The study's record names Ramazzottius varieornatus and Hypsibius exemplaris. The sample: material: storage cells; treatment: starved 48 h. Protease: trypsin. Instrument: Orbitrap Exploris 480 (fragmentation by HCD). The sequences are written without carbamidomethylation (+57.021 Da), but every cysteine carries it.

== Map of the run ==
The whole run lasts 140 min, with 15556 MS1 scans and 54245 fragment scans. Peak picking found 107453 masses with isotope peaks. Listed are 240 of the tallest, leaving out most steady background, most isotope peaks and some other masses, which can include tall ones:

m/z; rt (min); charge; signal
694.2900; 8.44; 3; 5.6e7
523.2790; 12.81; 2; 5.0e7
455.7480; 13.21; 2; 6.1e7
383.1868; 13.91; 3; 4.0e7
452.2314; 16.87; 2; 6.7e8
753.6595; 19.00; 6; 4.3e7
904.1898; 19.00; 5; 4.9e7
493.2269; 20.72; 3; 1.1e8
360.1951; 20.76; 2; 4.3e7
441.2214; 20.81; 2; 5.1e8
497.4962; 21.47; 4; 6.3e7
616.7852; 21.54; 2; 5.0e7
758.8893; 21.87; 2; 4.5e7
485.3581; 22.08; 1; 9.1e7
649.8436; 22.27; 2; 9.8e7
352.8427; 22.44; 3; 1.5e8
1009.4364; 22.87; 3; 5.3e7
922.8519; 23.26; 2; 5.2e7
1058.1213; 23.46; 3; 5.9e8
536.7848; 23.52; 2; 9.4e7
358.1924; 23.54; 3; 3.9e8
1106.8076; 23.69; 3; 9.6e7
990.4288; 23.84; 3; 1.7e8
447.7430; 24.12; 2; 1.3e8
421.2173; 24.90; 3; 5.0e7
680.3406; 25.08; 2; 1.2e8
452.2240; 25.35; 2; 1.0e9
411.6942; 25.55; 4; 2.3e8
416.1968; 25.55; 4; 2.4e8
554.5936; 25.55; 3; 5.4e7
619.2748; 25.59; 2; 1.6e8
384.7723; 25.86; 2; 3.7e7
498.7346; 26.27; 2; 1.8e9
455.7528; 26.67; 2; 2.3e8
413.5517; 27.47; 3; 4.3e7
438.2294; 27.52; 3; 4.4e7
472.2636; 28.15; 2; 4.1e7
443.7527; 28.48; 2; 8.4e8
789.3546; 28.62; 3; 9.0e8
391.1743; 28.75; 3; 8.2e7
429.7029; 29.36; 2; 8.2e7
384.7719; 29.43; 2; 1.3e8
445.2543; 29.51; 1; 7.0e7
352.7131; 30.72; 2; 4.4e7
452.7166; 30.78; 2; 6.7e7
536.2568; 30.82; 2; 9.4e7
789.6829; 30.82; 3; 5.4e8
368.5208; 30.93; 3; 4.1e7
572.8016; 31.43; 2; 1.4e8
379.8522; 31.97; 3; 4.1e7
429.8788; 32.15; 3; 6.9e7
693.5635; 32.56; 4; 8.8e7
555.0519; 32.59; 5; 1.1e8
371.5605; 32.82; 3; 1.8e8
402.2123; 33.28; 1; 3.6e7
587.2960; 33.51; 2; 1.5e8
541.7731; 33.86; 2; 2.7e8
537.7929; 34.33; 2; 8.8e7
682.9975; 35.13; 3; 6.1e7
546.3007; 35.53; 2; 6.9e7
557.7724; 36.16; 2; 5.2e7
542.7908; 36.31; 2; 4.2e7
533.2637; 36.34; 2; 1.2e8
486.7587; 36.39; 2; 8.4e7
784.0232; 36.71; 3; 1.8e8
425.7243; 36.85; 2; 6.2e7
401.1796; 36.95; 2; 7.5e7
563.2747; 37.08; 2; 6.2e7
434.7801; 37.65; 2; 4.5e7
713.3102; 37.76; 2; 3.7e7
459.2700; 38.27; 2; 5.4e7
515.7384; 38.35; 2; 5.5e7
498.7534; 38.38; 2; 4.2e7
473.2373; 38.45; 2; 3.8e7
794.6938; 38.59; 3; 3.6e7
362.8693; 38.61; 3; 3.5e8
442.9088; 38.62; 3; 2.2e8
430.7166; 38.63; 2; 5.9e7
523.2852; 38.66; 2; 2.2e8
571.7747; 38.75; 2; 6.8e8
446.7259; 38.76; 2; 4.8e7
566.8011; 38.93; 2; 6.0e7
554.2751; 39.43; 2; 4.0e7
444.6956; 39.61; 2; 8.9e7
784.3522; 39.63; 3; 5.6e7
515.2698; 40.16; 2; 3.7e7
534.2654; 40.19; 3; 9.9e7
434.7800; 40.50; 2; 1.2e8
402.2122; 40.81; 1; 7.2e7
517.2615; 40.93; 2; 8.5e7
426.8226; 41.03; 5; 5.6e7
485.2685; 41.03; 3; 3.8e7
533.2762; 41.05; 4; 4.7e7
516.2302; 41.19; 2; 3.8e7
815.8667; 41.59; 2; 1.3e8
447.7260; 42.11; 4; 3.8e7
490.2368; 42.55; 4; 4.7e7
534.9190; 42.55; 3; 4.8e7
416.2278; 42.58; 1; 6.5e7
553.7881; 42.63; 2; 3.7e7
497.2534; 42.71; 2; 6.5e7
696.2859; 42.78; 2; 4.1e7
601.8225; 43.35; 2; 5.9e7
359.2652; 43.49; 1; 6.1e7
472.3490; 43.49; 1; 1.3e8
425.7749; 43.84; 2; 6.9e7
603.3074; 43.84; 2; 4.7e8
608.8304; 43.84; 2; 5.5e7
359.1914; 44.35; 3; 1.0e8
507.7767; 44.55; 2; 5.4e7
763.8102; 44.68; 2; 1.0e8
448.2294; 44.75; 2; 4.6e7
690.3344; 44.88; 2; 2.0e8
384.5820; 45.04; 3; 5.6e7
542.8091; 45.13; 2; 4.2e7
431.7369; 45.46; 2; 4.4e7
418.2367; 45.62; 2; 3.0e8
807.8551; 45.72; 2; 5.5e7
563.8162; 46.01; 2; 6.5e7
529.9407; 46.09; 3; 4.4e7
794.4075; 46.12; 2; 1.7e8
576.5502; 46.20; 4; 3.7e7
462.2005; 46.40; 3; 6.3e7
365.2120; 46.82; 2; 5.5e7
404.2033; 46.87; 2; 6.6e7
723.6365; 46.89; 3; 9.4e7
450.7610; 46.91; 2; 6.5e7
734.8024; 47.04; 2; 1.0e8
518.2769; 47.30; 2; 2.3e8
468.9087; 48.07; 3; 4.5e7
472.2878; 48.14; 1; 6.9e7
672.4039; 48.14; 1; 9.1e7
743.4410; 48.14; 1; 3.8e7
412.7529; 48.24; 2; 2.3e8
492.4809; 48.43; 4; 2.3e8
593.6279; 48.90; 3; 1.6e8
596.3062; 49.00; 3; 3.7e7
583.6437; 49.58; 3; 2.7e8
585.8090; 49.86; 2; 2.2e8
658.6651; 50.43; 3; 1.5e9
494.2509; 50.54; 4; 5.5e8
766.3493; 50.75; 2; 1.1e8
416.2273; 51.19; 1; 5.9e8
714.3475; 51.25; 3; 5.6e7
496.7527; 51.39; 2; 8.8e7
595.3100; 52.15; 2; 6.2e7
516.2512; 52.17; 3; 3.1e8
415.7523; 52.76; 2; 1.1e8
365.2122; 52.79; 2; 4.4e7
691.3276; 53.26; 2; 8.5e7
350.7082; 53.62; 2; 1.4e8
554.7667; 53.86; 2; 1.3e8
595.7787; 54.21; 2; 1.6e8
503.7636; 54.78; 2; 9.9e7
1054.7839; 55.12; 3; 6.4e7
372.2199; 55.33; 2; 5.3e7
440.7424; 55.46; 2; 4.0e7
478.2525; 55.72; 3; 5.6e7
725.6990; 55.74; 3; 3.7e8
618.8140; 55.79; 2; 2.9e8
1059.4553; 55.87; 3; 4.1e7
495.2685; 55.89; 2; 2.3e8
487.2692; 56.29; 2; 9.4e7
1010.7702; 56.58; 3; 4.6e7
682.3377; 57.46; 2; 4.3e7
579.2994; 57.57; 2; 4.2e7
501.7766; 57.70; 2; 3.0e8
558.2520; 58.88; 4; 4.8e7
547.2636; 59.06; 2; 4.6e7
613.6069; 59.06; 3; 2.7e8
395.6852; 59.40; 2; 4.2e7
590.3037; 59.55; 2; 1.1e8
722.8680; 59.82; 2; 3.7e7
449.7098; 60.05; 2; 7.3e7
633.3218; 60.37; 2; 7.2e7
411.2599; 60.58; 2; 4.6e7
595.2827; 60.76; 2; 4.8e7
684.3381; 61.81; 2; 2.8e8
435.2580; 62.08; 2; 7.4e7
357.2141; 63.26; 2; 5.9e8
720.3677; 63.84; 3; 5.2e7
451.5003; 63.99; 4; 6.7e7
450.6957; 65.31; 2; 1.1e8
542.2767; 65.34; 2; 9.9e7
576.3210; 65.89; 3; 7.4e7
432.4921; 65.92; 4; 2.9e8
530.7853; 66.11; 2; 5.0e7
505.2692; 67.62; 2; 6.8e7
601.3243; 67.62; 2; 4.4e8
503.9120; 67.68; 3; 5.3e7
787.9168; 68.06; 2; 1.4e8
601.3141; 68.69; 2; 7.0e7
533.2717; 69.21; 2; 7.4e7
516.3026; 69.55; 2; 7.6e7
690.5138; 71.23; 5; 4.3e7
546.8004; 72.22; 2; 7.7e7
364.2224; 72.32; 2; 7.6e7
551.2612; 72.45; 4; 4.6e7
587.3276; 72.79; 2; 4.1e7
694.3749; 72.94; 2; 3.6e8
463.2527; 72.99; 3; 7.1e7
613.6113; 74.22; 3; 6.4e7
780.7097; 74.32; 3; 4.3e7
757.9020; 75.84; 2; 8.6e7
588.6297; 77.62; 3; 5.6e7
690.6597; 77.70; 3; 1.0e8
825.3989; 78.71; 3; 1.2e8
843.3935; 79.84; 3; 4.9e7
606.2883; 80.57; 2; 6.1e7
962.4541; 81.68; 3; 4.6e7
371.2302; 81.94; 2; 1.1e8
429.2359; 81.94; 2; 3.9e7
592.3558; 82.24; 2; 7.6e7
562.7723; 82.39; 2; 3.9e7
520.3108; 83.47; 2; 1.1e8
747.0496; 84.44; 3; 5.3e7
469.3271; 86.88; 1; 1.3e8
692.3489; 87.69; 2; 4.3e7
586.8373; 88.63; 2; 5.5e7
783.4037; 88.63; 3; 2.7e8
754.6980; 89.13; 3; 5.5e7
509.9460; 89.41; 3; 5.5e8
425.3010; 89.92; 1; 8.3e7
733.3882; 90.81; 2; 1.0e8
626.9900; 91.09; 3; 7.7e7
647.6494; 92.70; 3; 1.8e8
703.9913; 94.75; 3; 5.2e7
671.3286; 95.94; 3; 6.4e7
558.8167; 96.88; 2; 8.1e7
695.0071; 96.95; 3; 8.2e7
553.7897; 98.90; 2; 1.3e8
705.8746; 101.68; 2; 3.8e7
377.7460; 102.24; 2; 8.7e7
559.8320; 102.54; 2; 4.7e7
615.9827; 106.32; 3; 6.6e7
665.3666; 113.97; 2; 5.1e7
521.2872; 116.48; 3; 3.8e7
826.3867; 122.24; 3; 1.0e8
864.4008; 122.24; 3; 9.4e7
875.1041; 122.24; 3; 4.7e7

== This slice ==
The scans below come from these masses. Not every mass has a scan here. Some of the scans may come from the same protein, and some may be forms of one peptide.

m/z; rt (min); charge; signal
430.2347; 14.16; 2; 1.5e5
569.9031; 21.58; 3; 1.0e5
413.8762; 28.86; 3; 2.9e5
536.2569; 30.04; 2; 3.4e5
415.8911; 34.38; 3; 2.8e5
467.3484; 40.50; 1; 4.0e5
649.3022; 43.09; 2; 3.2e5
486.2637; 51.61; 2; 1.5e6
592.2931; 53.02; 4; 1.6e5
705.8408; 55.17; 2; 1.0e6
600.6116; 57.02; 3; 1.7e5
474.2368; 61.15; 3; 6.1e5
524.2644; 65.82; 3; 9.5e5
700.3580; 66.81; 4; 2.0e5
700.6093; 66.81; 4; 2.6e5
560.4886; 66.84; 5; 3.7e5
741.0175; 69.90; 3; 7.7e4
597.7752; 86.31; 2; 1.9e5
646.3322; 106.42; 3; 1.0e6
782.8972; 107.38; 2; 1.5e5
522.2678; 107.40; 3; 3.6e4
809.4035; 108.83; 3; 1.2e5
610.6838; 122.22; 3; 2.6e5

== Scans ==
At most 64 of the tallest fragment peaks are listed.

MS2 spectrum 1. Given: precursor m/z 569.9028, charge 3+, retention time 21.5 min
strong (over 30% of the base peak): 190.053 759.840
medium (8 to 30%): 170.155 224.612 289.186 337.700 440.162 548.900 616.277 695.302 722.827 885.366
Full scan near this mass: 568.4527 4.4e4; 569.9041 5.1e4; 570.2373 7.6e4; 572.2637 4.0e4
Annotated peaks:
mz,ion
289.186,y3 +AAK
616.277,y11²⁺
695.302,y13²⁺ +AS
759.840,y14²⁺ +E
190.053,b1 +[Acetyl]-M[Oxidation]
Call: [Acetyl]-M[Oxidation]EASHAM[Oxidation]SQQDEAAK
Conf.: probable
Source protein: MIT domain-containing protein (RvY_15965-1, A0A1D1W4M1)

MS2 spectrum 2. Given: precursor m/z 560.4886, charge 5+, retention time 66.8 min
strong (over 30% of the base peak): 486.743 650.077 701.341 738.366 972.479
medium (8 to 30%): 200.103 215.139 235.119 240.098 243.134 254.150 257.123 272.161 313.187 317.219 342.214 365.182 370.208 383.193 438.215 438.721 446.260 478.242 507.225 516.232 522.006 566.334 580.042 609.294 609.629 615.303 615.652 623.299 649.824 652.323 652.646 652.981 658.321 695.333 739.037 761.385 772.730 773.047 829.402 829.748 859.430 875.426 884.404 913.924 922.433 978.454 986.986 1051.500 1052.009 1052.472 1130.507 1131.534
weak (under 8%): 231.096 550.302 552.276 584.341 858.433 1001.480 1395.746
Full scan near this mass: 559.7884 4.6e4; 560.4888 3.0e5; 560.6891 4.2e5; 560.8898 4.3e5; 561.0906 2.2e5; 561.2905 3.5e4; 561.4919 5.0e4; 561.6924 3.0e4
Annotated peaks:
mz,ion
317.219,y3 +GLK
446.260,y4 +E
738.366,y6 +YE
875.426,y7 +H
438.215,y7²⁺
972.479,y8 +P
486.743,y8²⁺
761.385,y13²⁺
858.433,y15²⁺ +GH
615.303,y16³⁺ +Q
986.986,y17²⁺ +E
658.321,y17³⁺
1051.500,y18²⁺ +E
701.341,y18³⁺
739.037,y19³⁺ +L
313.187,b3 +IAQ
370.208,b4 +G
584.341,b6 +LT
566.334,b6-H2O
342.214,a4
200.103,int. AQ
215.139,int. LT
235.119,int. PH
243.134,int. LE
254.150,int. GLT-H2O
257.123,int. AQG
272.161,int. GLT
1052.009,y18²⁺ iso1
Call: IAQGLTLEEQGHHLEAVPHYEEGLK
Conf.: secure
Source protein: MIT domain-containing protein (RvY_15965-1, A0A1D1W4M1)

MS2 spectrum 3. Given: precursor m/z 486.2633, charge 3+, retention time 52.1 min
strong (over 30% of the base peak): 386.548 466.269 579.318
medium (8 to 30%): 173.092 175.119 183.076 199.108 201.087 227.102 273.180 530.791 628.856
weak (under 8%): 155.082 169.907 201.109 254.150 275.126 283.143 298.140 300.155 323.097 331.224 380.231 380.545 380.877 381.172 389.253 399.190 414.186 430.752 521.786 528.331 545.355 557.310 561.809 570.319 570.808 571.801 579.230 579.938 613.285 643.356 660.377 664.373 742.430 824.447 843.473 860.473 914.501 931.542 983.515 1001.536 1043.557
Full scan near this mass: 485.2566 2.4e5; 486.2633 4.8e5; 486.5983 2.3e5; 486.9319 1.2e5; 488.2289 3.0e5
Annotated peaks:
mz,ion
175.119,y1 +R
331.224,y2 +R
545.355,y4 +TL
273.180,y4²⁺
660.377,y5 +D
380.231,y6²⁺ +V
430.752,y7²⁺ +T
931.542,y8 +A
466.269,y8²⁺
530.791,y9²⁺ +E
579.318,y10²⁺ +P
386.548,y10³⁺
628.856,y11²⁺ +V
664.373,y12²⁺ +A
201.087,b2 +EA
300.155,b3 +V
528.331,y4-NH3
643.356,y5-NH3
742.430,y6-NH3
843.473,y7-NH3
914.501,y8-NH3
1043.557,y9-NH3
521.786,y9-H2O²⁺
570.319,y10-H2O²⁺
570.808,y10-NH3²⁺
183.076,b2-H2O
173.092,a2
199.108,int. PE-CO
227.102,int. PE
298.140,int. PEA
399.190,int. PEAT
613.285,int. PEATVD
Call: EAVPEATVDTLRR
Conf.: secure
Source protein: MIT domain-containing protein (RvY_15965-1, A0A1D1W4M1)

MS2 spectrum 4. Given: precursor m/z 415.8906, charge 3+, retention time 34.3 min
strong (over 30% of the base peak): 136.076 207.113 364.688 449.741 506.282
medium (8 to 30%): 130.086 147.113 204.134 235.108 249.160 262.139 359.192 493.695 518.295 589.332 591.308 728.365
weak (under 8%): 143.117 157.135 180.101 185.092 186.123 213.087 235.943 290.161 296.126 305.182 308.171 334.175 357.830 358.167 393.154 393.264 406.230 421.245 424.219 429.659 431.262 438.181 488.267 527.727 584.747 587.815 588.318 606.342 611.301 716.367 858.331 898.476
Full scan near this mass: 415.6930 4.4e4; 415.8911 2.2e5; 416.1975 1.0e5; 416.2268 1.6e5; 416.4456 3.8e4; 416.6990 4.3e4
Annotated peaks:
mz,ion
147.113,y1 +K
204.134,y2 +G
305.182,y3 +T
406.230,y4 +T
591.308,y6 +GQ
728.365,y7 +H
364.688,y7²⁺
898.476,y9 +GL
449.741,y9²⁺
506.282,y10²⁺ +L
587.815,y11²⁺ +Y
235.108,b2 +AY
518.295,b5 +LGL
130.086,y1-NH3
186.123,y2-H2O
207.113,a2
308.171,int. GLH
334.175,int. YLG
136.076,immonium Y
588.318,y11²⁺ iso1
Call: AYLGLHGQTTGK
Conf.: secure
Source protein: small monomeric GTPase (RvY_08820-1, A0A1D1V9T6)

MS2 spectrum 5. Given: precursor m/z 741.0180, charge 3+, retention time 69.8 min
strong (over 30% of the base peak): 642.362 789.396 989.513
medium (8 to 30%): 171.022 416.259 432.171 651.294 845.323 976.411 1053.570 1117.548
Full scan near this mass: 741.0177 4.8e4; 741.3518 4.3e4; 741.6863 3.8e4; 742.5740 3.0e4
Annotated peaks:
mz,ion
416.259,y3 +IQR
642.362,y5 +PE
789.396,y6 +M[Oxidation]
989.513,y8 +SI
1117.548,y9 +Q
432.171,b7²⁺
976.411,b8 +L
1053.570,y9-CH4SO
845.323,b7-H2O
651.294,b11-H2O²⁺
Call: QM[Oxidation]HDSFTLQQSIM[Oxidation]PEIQR
Conf.: probable
Source protein: BRO1 domain-containing protein (RvY_06541-1, A0A1D1UZD9)

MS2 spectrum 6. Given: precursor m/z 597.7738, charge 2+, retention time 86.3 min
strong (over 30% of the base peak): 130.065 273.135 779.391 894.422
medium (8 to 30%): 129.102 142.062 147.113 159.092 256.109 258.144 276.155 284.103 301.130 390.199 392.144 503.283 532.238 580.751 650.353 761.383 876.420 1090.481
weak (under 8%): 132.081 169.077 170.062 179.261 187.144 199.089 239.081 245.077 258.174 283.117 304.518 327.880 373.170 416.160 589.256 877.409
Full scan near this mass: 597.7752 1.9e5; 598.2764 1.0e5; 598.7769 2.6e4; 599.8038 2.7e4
Annotated peaks:
mz,ion
147.113,y1 +K
276.155,y2 +E
390.199,y3 +N
503.283,y4 +L
650.353,y5 +F
779.391,y6 +E
894.422,y7 +D
301.130,b2 +NW
416.160,b3 +D
129.102,y1-H2O
258.144,y2-H2O
373.170,y3-NH3
761.383,y6-H2O
532.238,y8-NH3²⁺
283.117,b2-H2O
284.103,b2-NH3
273.135,a2
245.077,int. DE
392.144,int. DEF
159.092,immonium W
Call: NWDEFLNEK
Conf.: secure
Source protein: Carbonic anhydrase (RvY_08659-1, A0A1D1V8W4)

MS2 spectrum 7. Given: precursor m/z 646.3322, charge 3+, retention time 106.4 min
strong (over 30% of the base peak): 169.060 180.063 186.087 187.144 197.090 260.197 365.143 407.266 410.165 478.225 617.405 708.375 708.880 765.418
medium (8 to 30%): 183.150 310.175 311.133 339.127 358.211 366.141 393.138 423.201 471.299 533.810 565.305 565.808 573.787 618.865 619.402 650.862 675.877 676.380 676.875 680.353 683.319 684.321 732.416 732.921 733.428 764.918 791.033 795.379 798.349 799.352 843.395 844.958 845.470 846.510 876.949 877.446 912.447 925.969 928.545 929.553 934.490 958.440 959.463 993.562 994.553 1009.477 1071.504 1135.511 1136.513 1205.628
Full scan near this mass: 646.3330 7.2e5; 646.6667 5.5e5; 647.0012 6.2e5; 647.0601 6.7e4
Annotated peaks: no ion series assigned
Call: unidentified

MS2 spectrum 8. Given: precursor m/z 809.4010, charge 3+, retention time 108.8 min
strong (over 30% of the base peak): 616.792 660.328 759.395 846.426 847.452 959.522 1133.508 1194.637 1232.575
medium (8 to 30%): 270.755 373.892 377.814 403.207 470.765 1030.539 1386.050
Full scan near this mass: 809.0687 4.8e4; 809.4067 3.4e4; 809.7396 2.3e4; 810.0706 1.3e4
Annotated peaks:
mz,ion
660.328,y5
759.395,y6 +V
846.426,y7 +S
1030.539,y9 +AL
1133.508,b11
1232.575,b12 +V
Call: LLQEGSM[Oxidation]SAEAVYALSVEELNR picked at isotope +1
Conf.: probable
Source protein: BRO1 domain-containing protein (RvY_06541-1, A0A1D1UZD9)

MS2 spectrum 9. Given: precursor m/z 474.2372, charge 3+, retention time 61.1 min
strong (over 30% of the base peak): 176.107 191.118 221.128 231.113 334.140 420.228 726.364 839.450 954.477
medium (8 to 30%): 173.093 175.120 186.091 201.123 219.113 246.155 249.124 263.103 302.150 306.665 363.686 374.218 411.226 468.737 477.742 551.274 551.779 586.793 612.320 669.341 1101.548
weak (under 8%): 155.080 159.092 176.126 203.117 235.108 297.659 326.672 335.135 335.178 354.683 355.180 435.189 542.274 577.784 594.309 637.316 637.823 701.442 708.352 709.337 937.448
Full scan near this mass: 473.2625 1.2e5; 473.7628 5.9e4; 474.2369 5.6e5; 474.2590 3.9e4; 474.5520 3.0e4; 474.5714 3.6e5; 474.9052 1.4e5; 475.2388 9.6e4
Annotated peaks:
mz,ion
175.120,y1 +R
246.155,y2 +A
374.218,y3 +Q
612.320,y5 +HT
306.665,y5²⁺
669.341,y6 +G
335.178,y6²⁺
726.364,y7 +G
363.686,y7²⁺
839.450,y8 +L
420.228,y8²⁺
954.477,y9 +D
477.742,y9²⁺
1101.548,y10 +F
551.274,y10²⁺
586.793,y11²⁺ +A
637.316,y12²⁺ +T
249.124,b2 +FT
594.309,y5-H2O
297.659,y5-H2O²⁺
708.352,y7-H2O
709.337,y7-NH3
354.683,y7-H2O²⁺
411.226,y8-H2O²⁺
937.448,y9-NH3
468.737,y9-H2O²⁺
542.274,y10-H2O²⁺
577.784,y11-H2O²⁺
231.113,b2-H2O
302.150,b3-H2O
221.128,a2
155.080,int. TA-H2O
173.093,int. TA
191.118,int. AF-CO
219.113,int. AF
235.108,int. FD-CO
263.103,int. FD
334.140,int. AFD
435.189,int. TAFD
551.779,y10²⁺ iso1
637.823,y12²⁺ iso1
Call: FTAFDLGGHTQAR
Conf.: secure
Source protein: small monomeric GTPase (RvY_08820-1, A0A1D1V9T6)

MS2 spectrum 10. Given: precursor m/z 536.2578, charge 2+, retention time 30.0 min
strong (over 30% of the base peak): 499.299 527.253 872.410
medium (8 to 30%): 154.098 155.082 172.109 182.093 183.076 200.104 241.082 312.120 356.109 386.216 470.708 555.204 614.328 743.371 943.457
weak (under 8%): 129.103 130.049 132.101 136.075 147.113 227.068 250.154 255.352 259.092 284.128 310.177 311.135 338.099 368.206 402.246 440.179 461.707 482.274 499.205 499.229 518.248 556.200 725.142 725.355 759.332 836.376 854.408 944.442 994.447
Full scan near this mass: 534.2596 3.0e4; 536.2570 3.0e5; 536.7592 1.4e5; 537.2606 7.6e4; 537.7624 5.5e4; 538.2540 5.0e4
Annotated peaks:
mz,ion
132.101,y1 +I
402.246,y3 +NR
499.299,y4 +P
250.154,y4²⁺
614.328,y5 +D
743.371,y6 +E
872.410,y7 +E
943.457,y8 +A
200.104,b2 +QA
470.708,b8²⁺
482.274,y4-NH3
725.355,y6-H2O
854.408,y7-H2O
182.093,b2-H2O
183.076,b2-NH3
311.135,b3-H2O
312.120,b3-NH3
440.179,b4-H2O
555.204,b5-H2O
461.707,b8-H2O²⁺
172.109,a2
527.253,precursor-H2O²⁺
241.082,int. EE-H2O
259.092,int. EE
368.206,int. PNR
Call: QAEEDPNRI
Conf.: secure
Source protein: EF-hand domain-containing protein (RvY_10835-1, A0A1D1VE33)

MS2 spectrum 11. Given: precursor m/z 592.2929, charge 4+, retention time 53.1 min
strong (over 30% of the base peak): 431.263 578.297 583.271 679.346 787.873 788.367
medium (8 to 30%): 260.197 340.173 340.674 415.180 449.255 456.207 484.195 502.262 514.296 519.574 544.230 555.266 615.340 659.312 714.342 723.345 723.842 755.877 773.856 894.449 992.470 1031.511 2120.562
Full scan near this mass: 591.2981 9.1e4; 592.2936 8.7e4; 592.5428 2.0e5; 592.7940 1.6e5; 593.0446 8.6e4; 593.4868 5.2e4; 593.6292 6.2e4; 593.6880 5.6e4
Annotated peaks:
mz,ion
260.197,y2 +IK
431.263,y4 +GN
578.297,y5 +M[Oxidation]
679.346,y6 +T
340.173,y6²⁺
484.195,b4
583.271,b5 +V
894.449,b8 +PTL
1031.511,b9 +H
723.345,b13²⁺
787.873,b14²⁺ +E
514.296,y5-CH4SO
659.312,y12-H2O²⁺
714.342,b13-H2O²⁺
415.180,int. PTSE
723.842,b13²⁺ iso1
Call: M[Oxidation]AQHVPTLHPTSEELTM[Oxidation]GNIK
Conf.: secure
Source protein: small monomeric GTPase (RvY_08820-1, A0A1D1V9T6)

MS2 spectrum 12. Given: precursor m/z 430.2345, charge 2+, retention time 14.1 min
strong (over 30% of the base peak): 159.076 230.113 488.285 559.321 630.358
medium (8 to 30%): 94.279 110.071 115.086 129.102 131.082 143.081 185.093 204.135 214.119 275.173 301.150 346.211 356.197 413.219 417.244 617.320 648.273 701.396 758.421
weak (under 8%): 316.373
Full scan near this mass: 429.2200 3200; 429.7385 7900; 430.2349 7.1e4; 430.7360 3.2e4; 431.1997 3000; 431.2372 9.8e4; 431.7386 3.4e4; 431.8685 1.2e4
Annotated peaks:
mz,ion
204.135,y2 +GK
275.173,y3 +A
346.211,y4 +A
417.244,y5 +A
488.285,y6 +A
559.321,y7 +A
630.358,y8 +A
701.396,y9 +A
758.421,y10 +G
159.076,b2 +TG
230.113,b3 +A
301.150,b4 +A
129.102,y1-H2O
131.082,a2
115.086,int. AA-CO
143.081,int. AA
214.119,int. AAA
Call: TGAAAAAAAGK
Conf.: secure
Source protein: U6 snRNA-associated Sm-like protein LSm2 (RvY_12938-1, A0A1D1VL63)

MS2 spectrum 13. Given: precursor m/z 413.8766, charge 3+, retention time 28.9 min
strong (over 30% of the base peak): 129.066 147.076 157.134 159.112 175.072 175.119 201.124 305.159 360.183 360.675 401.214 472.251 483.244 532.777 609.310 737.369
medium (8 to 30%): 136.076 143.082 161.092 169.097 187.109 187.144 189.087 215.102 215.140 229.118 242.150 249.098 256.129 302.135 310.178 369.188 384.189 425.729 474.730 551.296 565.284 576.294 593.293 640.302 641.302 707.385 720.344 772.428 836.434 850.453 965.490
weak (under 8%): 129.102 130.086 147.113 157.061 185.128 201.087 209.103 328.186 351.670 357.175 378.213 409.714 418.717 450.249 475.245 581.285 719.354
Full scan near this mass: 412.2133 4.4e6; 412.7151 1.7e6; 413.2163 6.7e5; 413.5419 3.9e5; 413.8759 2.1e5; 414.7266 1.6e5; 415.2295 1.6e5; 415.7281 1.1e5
Annotated peaks:
mz,ion
175.119,y1 +R
401.214,y3 +PE
472.251,y4 +A
609.310,y5 +H
305.159,y5²⁺
737.369,y6 +Q
369.188,y6²⁺
850.453,y7 +I
425.729,y7²⁺
483.244,y8²⁺ +D
532.777,y9²⁺ +V
576.294,y10²⁺ +S
175.072,b2 +SS
384.189,b7²⁺
719.354,y6-H2O
720.344,y6-NH3
360.183,y6-H2O²⁺
360.675,y6-NH3²⁺
474.730,y8-NH3²⁺
157.061,b2-H2O
256.129,b3-H2O
147.076,a2
159.112,int. SV-CO
169.097,int. AP
187.109,int. SV
201.124,int. DI-CO
209.103,int. HA
215.102,int. VD
229.118,int. DI
242.150,int. IQ
302.135,int. SVD
328.186,int. VDI
357.175,int. DIQ
450.249,int. IQHA
Call: SSVDIQHAPER picked at isotope +1
Conf.: secure
Source protein: MIT domain-containing protein (RvY_15965-1, A0A1D1W4M1)

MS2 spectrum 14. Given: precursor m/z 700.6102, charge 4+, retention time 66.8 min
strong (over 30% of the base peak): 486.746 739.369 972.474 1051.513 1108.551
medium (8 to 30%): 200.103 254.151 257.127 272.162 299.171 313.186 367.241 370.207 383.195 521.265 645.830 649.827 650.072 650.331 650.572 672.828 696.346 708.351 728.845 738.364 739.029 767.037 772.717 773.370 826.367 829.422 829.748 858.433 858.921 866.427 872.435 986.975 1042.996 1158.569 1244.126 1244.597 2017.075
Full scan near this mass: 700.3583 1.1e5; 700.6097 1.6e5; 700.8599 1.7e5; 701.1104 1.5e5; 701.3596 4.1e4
Annotated peaks:
mz,ion
738.364,y6
972.474,y8 +PH
486.746,y8²⁺
858.433,y15²⁺
986.975,y17²⁺ +EQ
1051.513,y18²⁺ +E
739.029,y19³⁺ +L
1158.569,y20²⁺ +T
772.717,y20³⁺
829.422,y22³⁺ +GL
313.186,b3 +IAQ
370.207,b4 +G
1042.996,y18-NH3²⁺
200.103,int. AQ
254.151,int. GLT-H2O
257.127,int. AQG
272.162,int. GLT
299.171,int. QGL
739.369,y19³⁺ iso1
Call: IAQGLTLEEQGHHLEAVPHYEEGLK picked at isotope +1
Conf.: probable
Source protein: MIT domain-containing protein (RvY_15965-1, A0A1D1W4M1)

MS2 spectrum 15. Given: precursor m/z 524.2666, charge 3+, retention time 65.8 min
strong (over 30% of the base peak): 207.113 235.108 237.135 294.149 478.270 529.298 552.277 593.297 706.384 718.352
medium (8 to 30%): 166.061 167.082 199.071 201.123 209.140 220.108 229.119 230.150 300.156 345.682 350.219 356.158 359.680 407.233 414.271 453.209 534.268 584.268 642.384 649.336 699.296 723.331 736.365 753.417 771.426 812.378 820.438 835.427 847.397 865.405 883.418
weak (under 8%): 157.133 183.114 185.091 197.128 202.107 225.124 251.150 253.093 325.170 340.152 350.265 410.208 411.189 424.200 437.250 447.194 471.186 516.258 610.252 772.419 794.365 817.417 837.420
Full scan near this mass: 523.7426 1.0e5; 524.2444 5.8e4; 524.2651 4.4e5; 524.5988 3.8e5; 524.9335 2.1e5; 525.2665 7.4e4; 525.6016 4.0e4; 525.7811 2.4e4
Annotated peaks:
mz,ion
294.149,y2 +M[Oxidation]K
407.233,y3 +L
478.270,y4 +A
593.297,y5 +D
706.384,y6 +L
835.427,y7 +E
237.135,b2 +VH
350.219,b3 +L
437.250,b4 +S
552.277,b5 +D
649.336,b6 +P
325.170,b6²⁺
736.365,b7 +S
865.405,b8 +E
230.150,y2-CH4SO
414.271,y4-CH4SO
529.298,y5-CH4SO
642.384,y6-CH4SO
771.426,y7-CH4SO
817.417,y7-H2O
534.268,b5-H2O
718.352,b7-H2O
359.680,b7-H2O²⁺
847.397,b8-H2O
424.200,b8-H2O²⁺
209.140,a2
167.082,int. PS-H2O
183.114,int. LS-H2O
185.091,int. PS
201.123,int. LS
229.119,int. LD
251.150,int. HL
300.156,int. LDA
447.194,int. DALM[Oxidation]
453.209,int. HLSD
Call: VHLSDPSELDALM[Oxidation]K
Conf.: secure
Source protein: Glycine cleavage system H protein (RvY_06859-1, A0A1D1V2V1)

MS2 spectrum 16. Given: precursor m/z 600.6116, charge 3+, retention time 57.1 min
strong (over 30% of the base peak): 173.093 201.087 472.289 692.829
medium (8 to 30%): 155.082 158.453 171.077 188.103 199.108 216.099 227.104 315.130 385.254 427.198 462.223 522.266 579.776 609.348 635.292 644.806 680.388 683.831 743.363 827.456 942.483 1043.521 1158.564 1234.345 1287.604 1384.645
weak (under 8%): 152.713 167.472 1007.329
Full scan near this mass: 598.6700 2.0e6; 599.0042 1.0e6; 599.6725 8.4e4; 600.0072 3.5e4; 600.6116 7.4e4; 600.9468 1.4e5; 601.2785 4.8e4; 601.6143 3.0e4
Annotated peaks:
mz,ion
385.254,y3 +PLR
472.289,y4 +S
609.348,y5 +H
680.388,y6 +A
827.456,y7 +F
942.483,y8 +D
1043.521,y9 +T
522.266,y9²⁺
1158.564,y10 +D
579.776,y10²⁺
1287.604,y11 +E
1384.645,y12 +P
692.829,y12²⁺
743.363,y13²⁺ +T
201.087,b2 +AE
315.130,b3 +N
635.292,y11-H2O²⁺
683.831,y12-H2O²⁺
173.093,a2
188.103,int. NT-CO
199.108,int. TP
216.099,int. NT
227.104,int. PE
Call: AENTPEDTDFAHSPLR
Conf.: secure
Source protein: Carbonic anhydrase (RvY_08659-1, A0A1D1V8W4)

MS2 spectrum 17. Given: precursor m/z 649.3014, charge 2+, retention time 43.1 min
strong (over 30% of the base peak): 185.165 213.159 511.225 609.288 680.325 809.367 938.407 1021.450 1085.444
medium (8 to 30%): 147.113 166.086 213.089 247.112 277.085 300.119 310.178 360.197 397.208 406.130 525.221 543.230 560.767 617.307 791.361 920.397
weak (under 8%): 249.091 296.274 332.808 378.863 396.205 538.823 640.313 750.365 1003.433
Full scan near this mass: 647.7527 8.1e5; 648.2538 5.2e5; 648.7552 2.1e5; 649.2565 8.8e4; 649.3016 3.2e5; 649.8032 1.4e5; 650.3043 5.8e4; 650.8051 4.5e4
Annotated peaks:
mz,ion
147.113,y1 +K
310.178,y2 +Y
397.208,y3 +S
609.288,y5 +PD
680.325,y6 +A
809.367,y7 +E
938.407,y8 +E
1085.444,y9 +M[Oxidation]
543.230,y9²⁺
213.159,b2 +LV
360.197,b3 +M[Oxidation]
791.361,y7-H2O
920.397,y8-H2O
1021.450,y9-CH4SO
511.225,y9-CH4SO²⁺
185.165,a2
617.307,precursor-CH4SO²⁺
213.089,int. PD
247.112,int. VM[Oxidation]
249.091,int. M[Oxidation]E-CO
277.085,int. M[Oxidation]E
300.119,int. PDS
406.130,int. M[Oxidation]EE
Call: LVM[Oxidation]EEAPDSYK
Conf.: secure
Source protein: RNA-splicing ligase RtcB homolog (RvY_18445-1, A0A1D1WAF9)

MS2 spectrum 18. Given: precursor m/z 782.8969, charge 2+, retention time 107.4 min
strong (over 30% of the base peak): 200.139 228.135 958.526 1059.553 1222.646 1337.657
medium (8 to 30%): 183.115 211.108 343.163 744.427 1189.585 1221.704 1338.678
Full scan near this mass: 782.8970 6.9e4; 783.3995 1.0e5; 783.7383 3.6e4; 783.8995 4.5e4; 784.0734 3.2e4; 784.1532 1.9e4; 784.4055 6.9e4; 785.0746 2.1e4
Annotated peaks:
mz,ion
744.427,y6
958.526,y8 +DV
1222.646,y10 +YT
1337.657,y11 +D
228.135,b2 +NL
343.163,b3 +D
211.108,b2-NH3
200.139,a2
Call: NLDYTDVLNQLEK
Conf.: probable
Source protein: RNA-splicing ligase RtcB homolog (RvY_18445-1, A0A1D1WAF9)

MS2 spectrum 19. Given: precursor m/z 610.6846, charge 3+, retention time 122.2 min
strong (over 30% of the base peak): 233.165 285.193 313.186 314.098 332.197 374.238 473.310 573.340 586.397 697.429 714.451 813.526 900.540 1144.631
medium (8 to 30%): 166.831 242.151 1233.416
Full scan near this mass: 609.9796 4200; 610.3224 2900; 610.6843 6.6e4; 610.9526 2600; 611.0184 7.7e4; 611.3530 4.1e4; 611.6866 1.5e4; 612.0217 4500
Annotated peaks:
mz,ion
374.238,y3 +NLK
473.310,y4 +V
586.397,y5 +I
714.451,y6 +Q
813.526,y7 +V
900.540,y8 +S
1144.631,y10 +DE
332.197,b3 +FLA
573.340,b6 +AGL
697.429,y6-NH3
233.165,a2
242.151,int. QI
313.186,int. LAAG
Call: FLAAGLIDESVQIVNLK
Conf.: secure
Source protein: MIT domain-containing protein (RvY_15965-1, A0A1D1W4M1)

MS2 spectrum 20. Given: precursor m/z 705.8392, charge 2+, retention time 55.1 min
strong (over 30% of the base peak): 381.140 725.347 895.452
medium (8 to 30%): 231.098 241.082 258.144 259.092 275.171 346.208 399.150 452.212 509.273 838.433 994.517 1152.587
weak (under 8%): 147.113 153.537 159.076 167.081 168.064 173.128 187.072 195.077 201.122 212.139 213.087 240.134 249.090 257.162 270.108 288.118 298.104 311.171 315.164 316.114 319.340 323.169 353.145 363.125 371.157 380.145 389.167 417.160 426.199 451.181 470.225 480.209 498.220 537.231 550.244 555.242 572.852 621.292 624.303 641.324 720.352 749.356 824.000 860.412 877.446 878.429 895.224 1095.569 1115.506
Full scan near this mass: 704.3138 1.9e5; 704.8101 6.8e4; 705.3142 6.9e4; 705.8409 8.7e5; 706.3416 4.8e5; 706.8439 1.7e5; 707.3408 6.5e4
Annotated peaks:
mz,ion
147.113,y1 +K
275.171,y2 +Q
346.208,y3 +A
509.273,y4 +Y
624.303,y5 +D
725.347,y6 +T
838.433,y7 +I
895.452,y8 +G
994.517,y9 +V
1095.569,y10 +T
1152.587,y11 +G
641.324,y12²⁺ +E
259.092,b2 +EE
316.114,b3 +G
417.160,b4 +T
257.162,y2-H2O
258.144,y2-NH3
877.446,y8-H2O
878.429,y8-NH3
241.082,b2-H2O
298.104,b3-H2O
399.150,b4-H2O
498.220,b5-H2O
555.242,b6-H2O
231.098,a2
288.118,a3
389.167,a4
159.076,int. GT
173.128,int. TV-CO
187.072,int. EG
201.122,int. TV
315.164,int. GTVG
380.145,int. TDY
451.181,int. TDYA
Call: EEGTVGITDYAQK
Conf.: secure
Source protein: Glycine cleavage system H protein (RvY_06859-1, A0A1D1V2V1)

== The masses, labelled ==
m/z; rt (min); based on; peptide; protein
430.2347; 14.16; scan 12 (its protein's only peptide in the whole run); TGAAAAAAAGK; U6 snRNA-associated Sm-like protein LSm2 (A0A1D1VL63) (rests on one peptide)
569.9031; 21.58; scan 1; [Acetyl]-M[Oxidation]EASHAM[Oxidation]SQQDEAAK; MIT domain-containing protein (A0A1D1W4M1)
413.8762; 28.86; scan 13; SSVDIQHAPER picked at isotope +1; MIT domain-containing protein (A0A1D1W4M1)
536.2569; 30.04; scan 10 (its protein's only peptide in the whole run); QAEEDPNRI; EF-hand domain-containing protein (A0A1D1VE33) (rests on one peptide)
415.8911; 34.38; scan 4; AYLGLHGQTTGK; small monomeric GTPase (A0A1D1V9T6)
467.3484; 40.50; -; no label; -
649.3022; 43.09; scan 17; LVM[Oxidation]EEAPDSYK; RNA-splicing ligase RtcB homolog (A0A1D1WAF9)
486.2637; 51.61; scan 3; EAVPEATVDTLRR; MIT domain-containing protein (A0A1D1W4M1)
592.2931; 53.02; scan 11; M[Oxidation]AQHVPTLHPTSEELTM[Oxidation]GNIK; small monomeric GTPase (A0A1D1V9T6)
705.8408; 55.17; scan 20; EEGTVGITDYAQK; Glycine cleavage system H protein (A0A1D1V2V1)
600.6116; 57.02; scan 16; AENTPEDTDFAHSPLR; Carbonic anhydrase (A0A1D1V8W4)
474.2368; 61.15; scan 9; FTAFDLGGHTQAR; small monomeric GTPase (A0A1D1V9T6)
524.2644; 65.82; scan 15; VHLSDPSELDALM[Oxidation]K; Glycine cleavage system H protein (A0A1D1V2V1)
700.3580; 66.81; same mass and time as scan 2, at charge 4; IAQGLTLEEQGHHLEAVPHYEEGLK; MIT domain-containing protein (A0A1D1W4M1)
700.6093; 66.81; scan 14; IAQGLTLEEQGHHLEAVPHYEEGLK picked at isotope +1; MIT domain-containing protein (A0A1D1W4M1)
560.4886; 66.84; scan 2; IAQGLTLEEQGHHLEAVPHYEEGLK; MIT domain-containing protein (A0A1D1W4M1)
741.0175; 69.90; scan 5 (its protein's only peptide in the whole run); QM[Oxidation]HDSFTLQQSIM[Oxidation]PEIQR; BRO1 domain-containing protein (A0A1D1UZD9) (rests on one peptide)
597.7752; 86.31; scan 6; NWDEFLNEK; Carbonic anhydrase (A0A1D1V8W4)
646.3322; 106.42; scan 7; no label; -
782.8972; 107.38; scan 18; NLDYTDVLNQLEK; RNA-splicing ligase RtcB homolog (A0A1D1WAF9)
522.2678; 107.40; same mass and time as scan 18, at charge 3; NLDYTDVLNQLEK; RNA-splicing ligase RtcB homolog (A0A1D1WAF9)
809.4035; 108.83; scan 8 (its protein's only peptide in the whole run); LLQEGSM[Oxidation]SAEAVYALSVEELNR picked at isotope +1; BRO1 domain-containing protein (A0A1D1UZD9) (rests on one peptide)
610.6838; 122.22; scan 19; FLAAGLIDESVQIVNLK; MIT domain-containing protein (A0A1D1W4M1)

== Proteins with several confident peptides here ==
- Scans 1, 2, 3, 13, 14 and 19: 5 peptides of MIT domain-containing protein (RvY_15965-1, A0A1D1W4M1). These scans cover residues 1-15, 32-56, 285-297, 462-478 and 539-549 of its 572 residues.
- Scans 4, 9 and 11: 3 peptides of small monomeric GTPase (RvY_08820-1, A0A1D1V9T6). These scans cover residues 45-78 and 144-155 of its 193 residues.
- Scans 5 and 8: 2 peptides of BRO1 domain-containing protein (RvY_06541-1, A0A1D1UZD9). These scans cover residues 586-607 and 615-632 of its 885 residues.
- Scans 6 and 16: 2 peptides of Carbonic anhydrase (RvY_08659-1, A0A1D1V8W4). These scans cover residues 194-209 and 317-325 of its 343 residues.
- Scans 15 and 20: 2 peptides of Glycine cleavage system H protein (RvY_06859-1, A0A1D1V2V1). These scans cover residues 56-68 and 138-151 of its 167 residues.
- Scans 17 and 18: 2 peptides of RNA-splicing ligase RtcB homolog (RvY_18445-1, A0A1D1WAF9). These scans cover residues 442-454 and 466-476 of its 505 residues.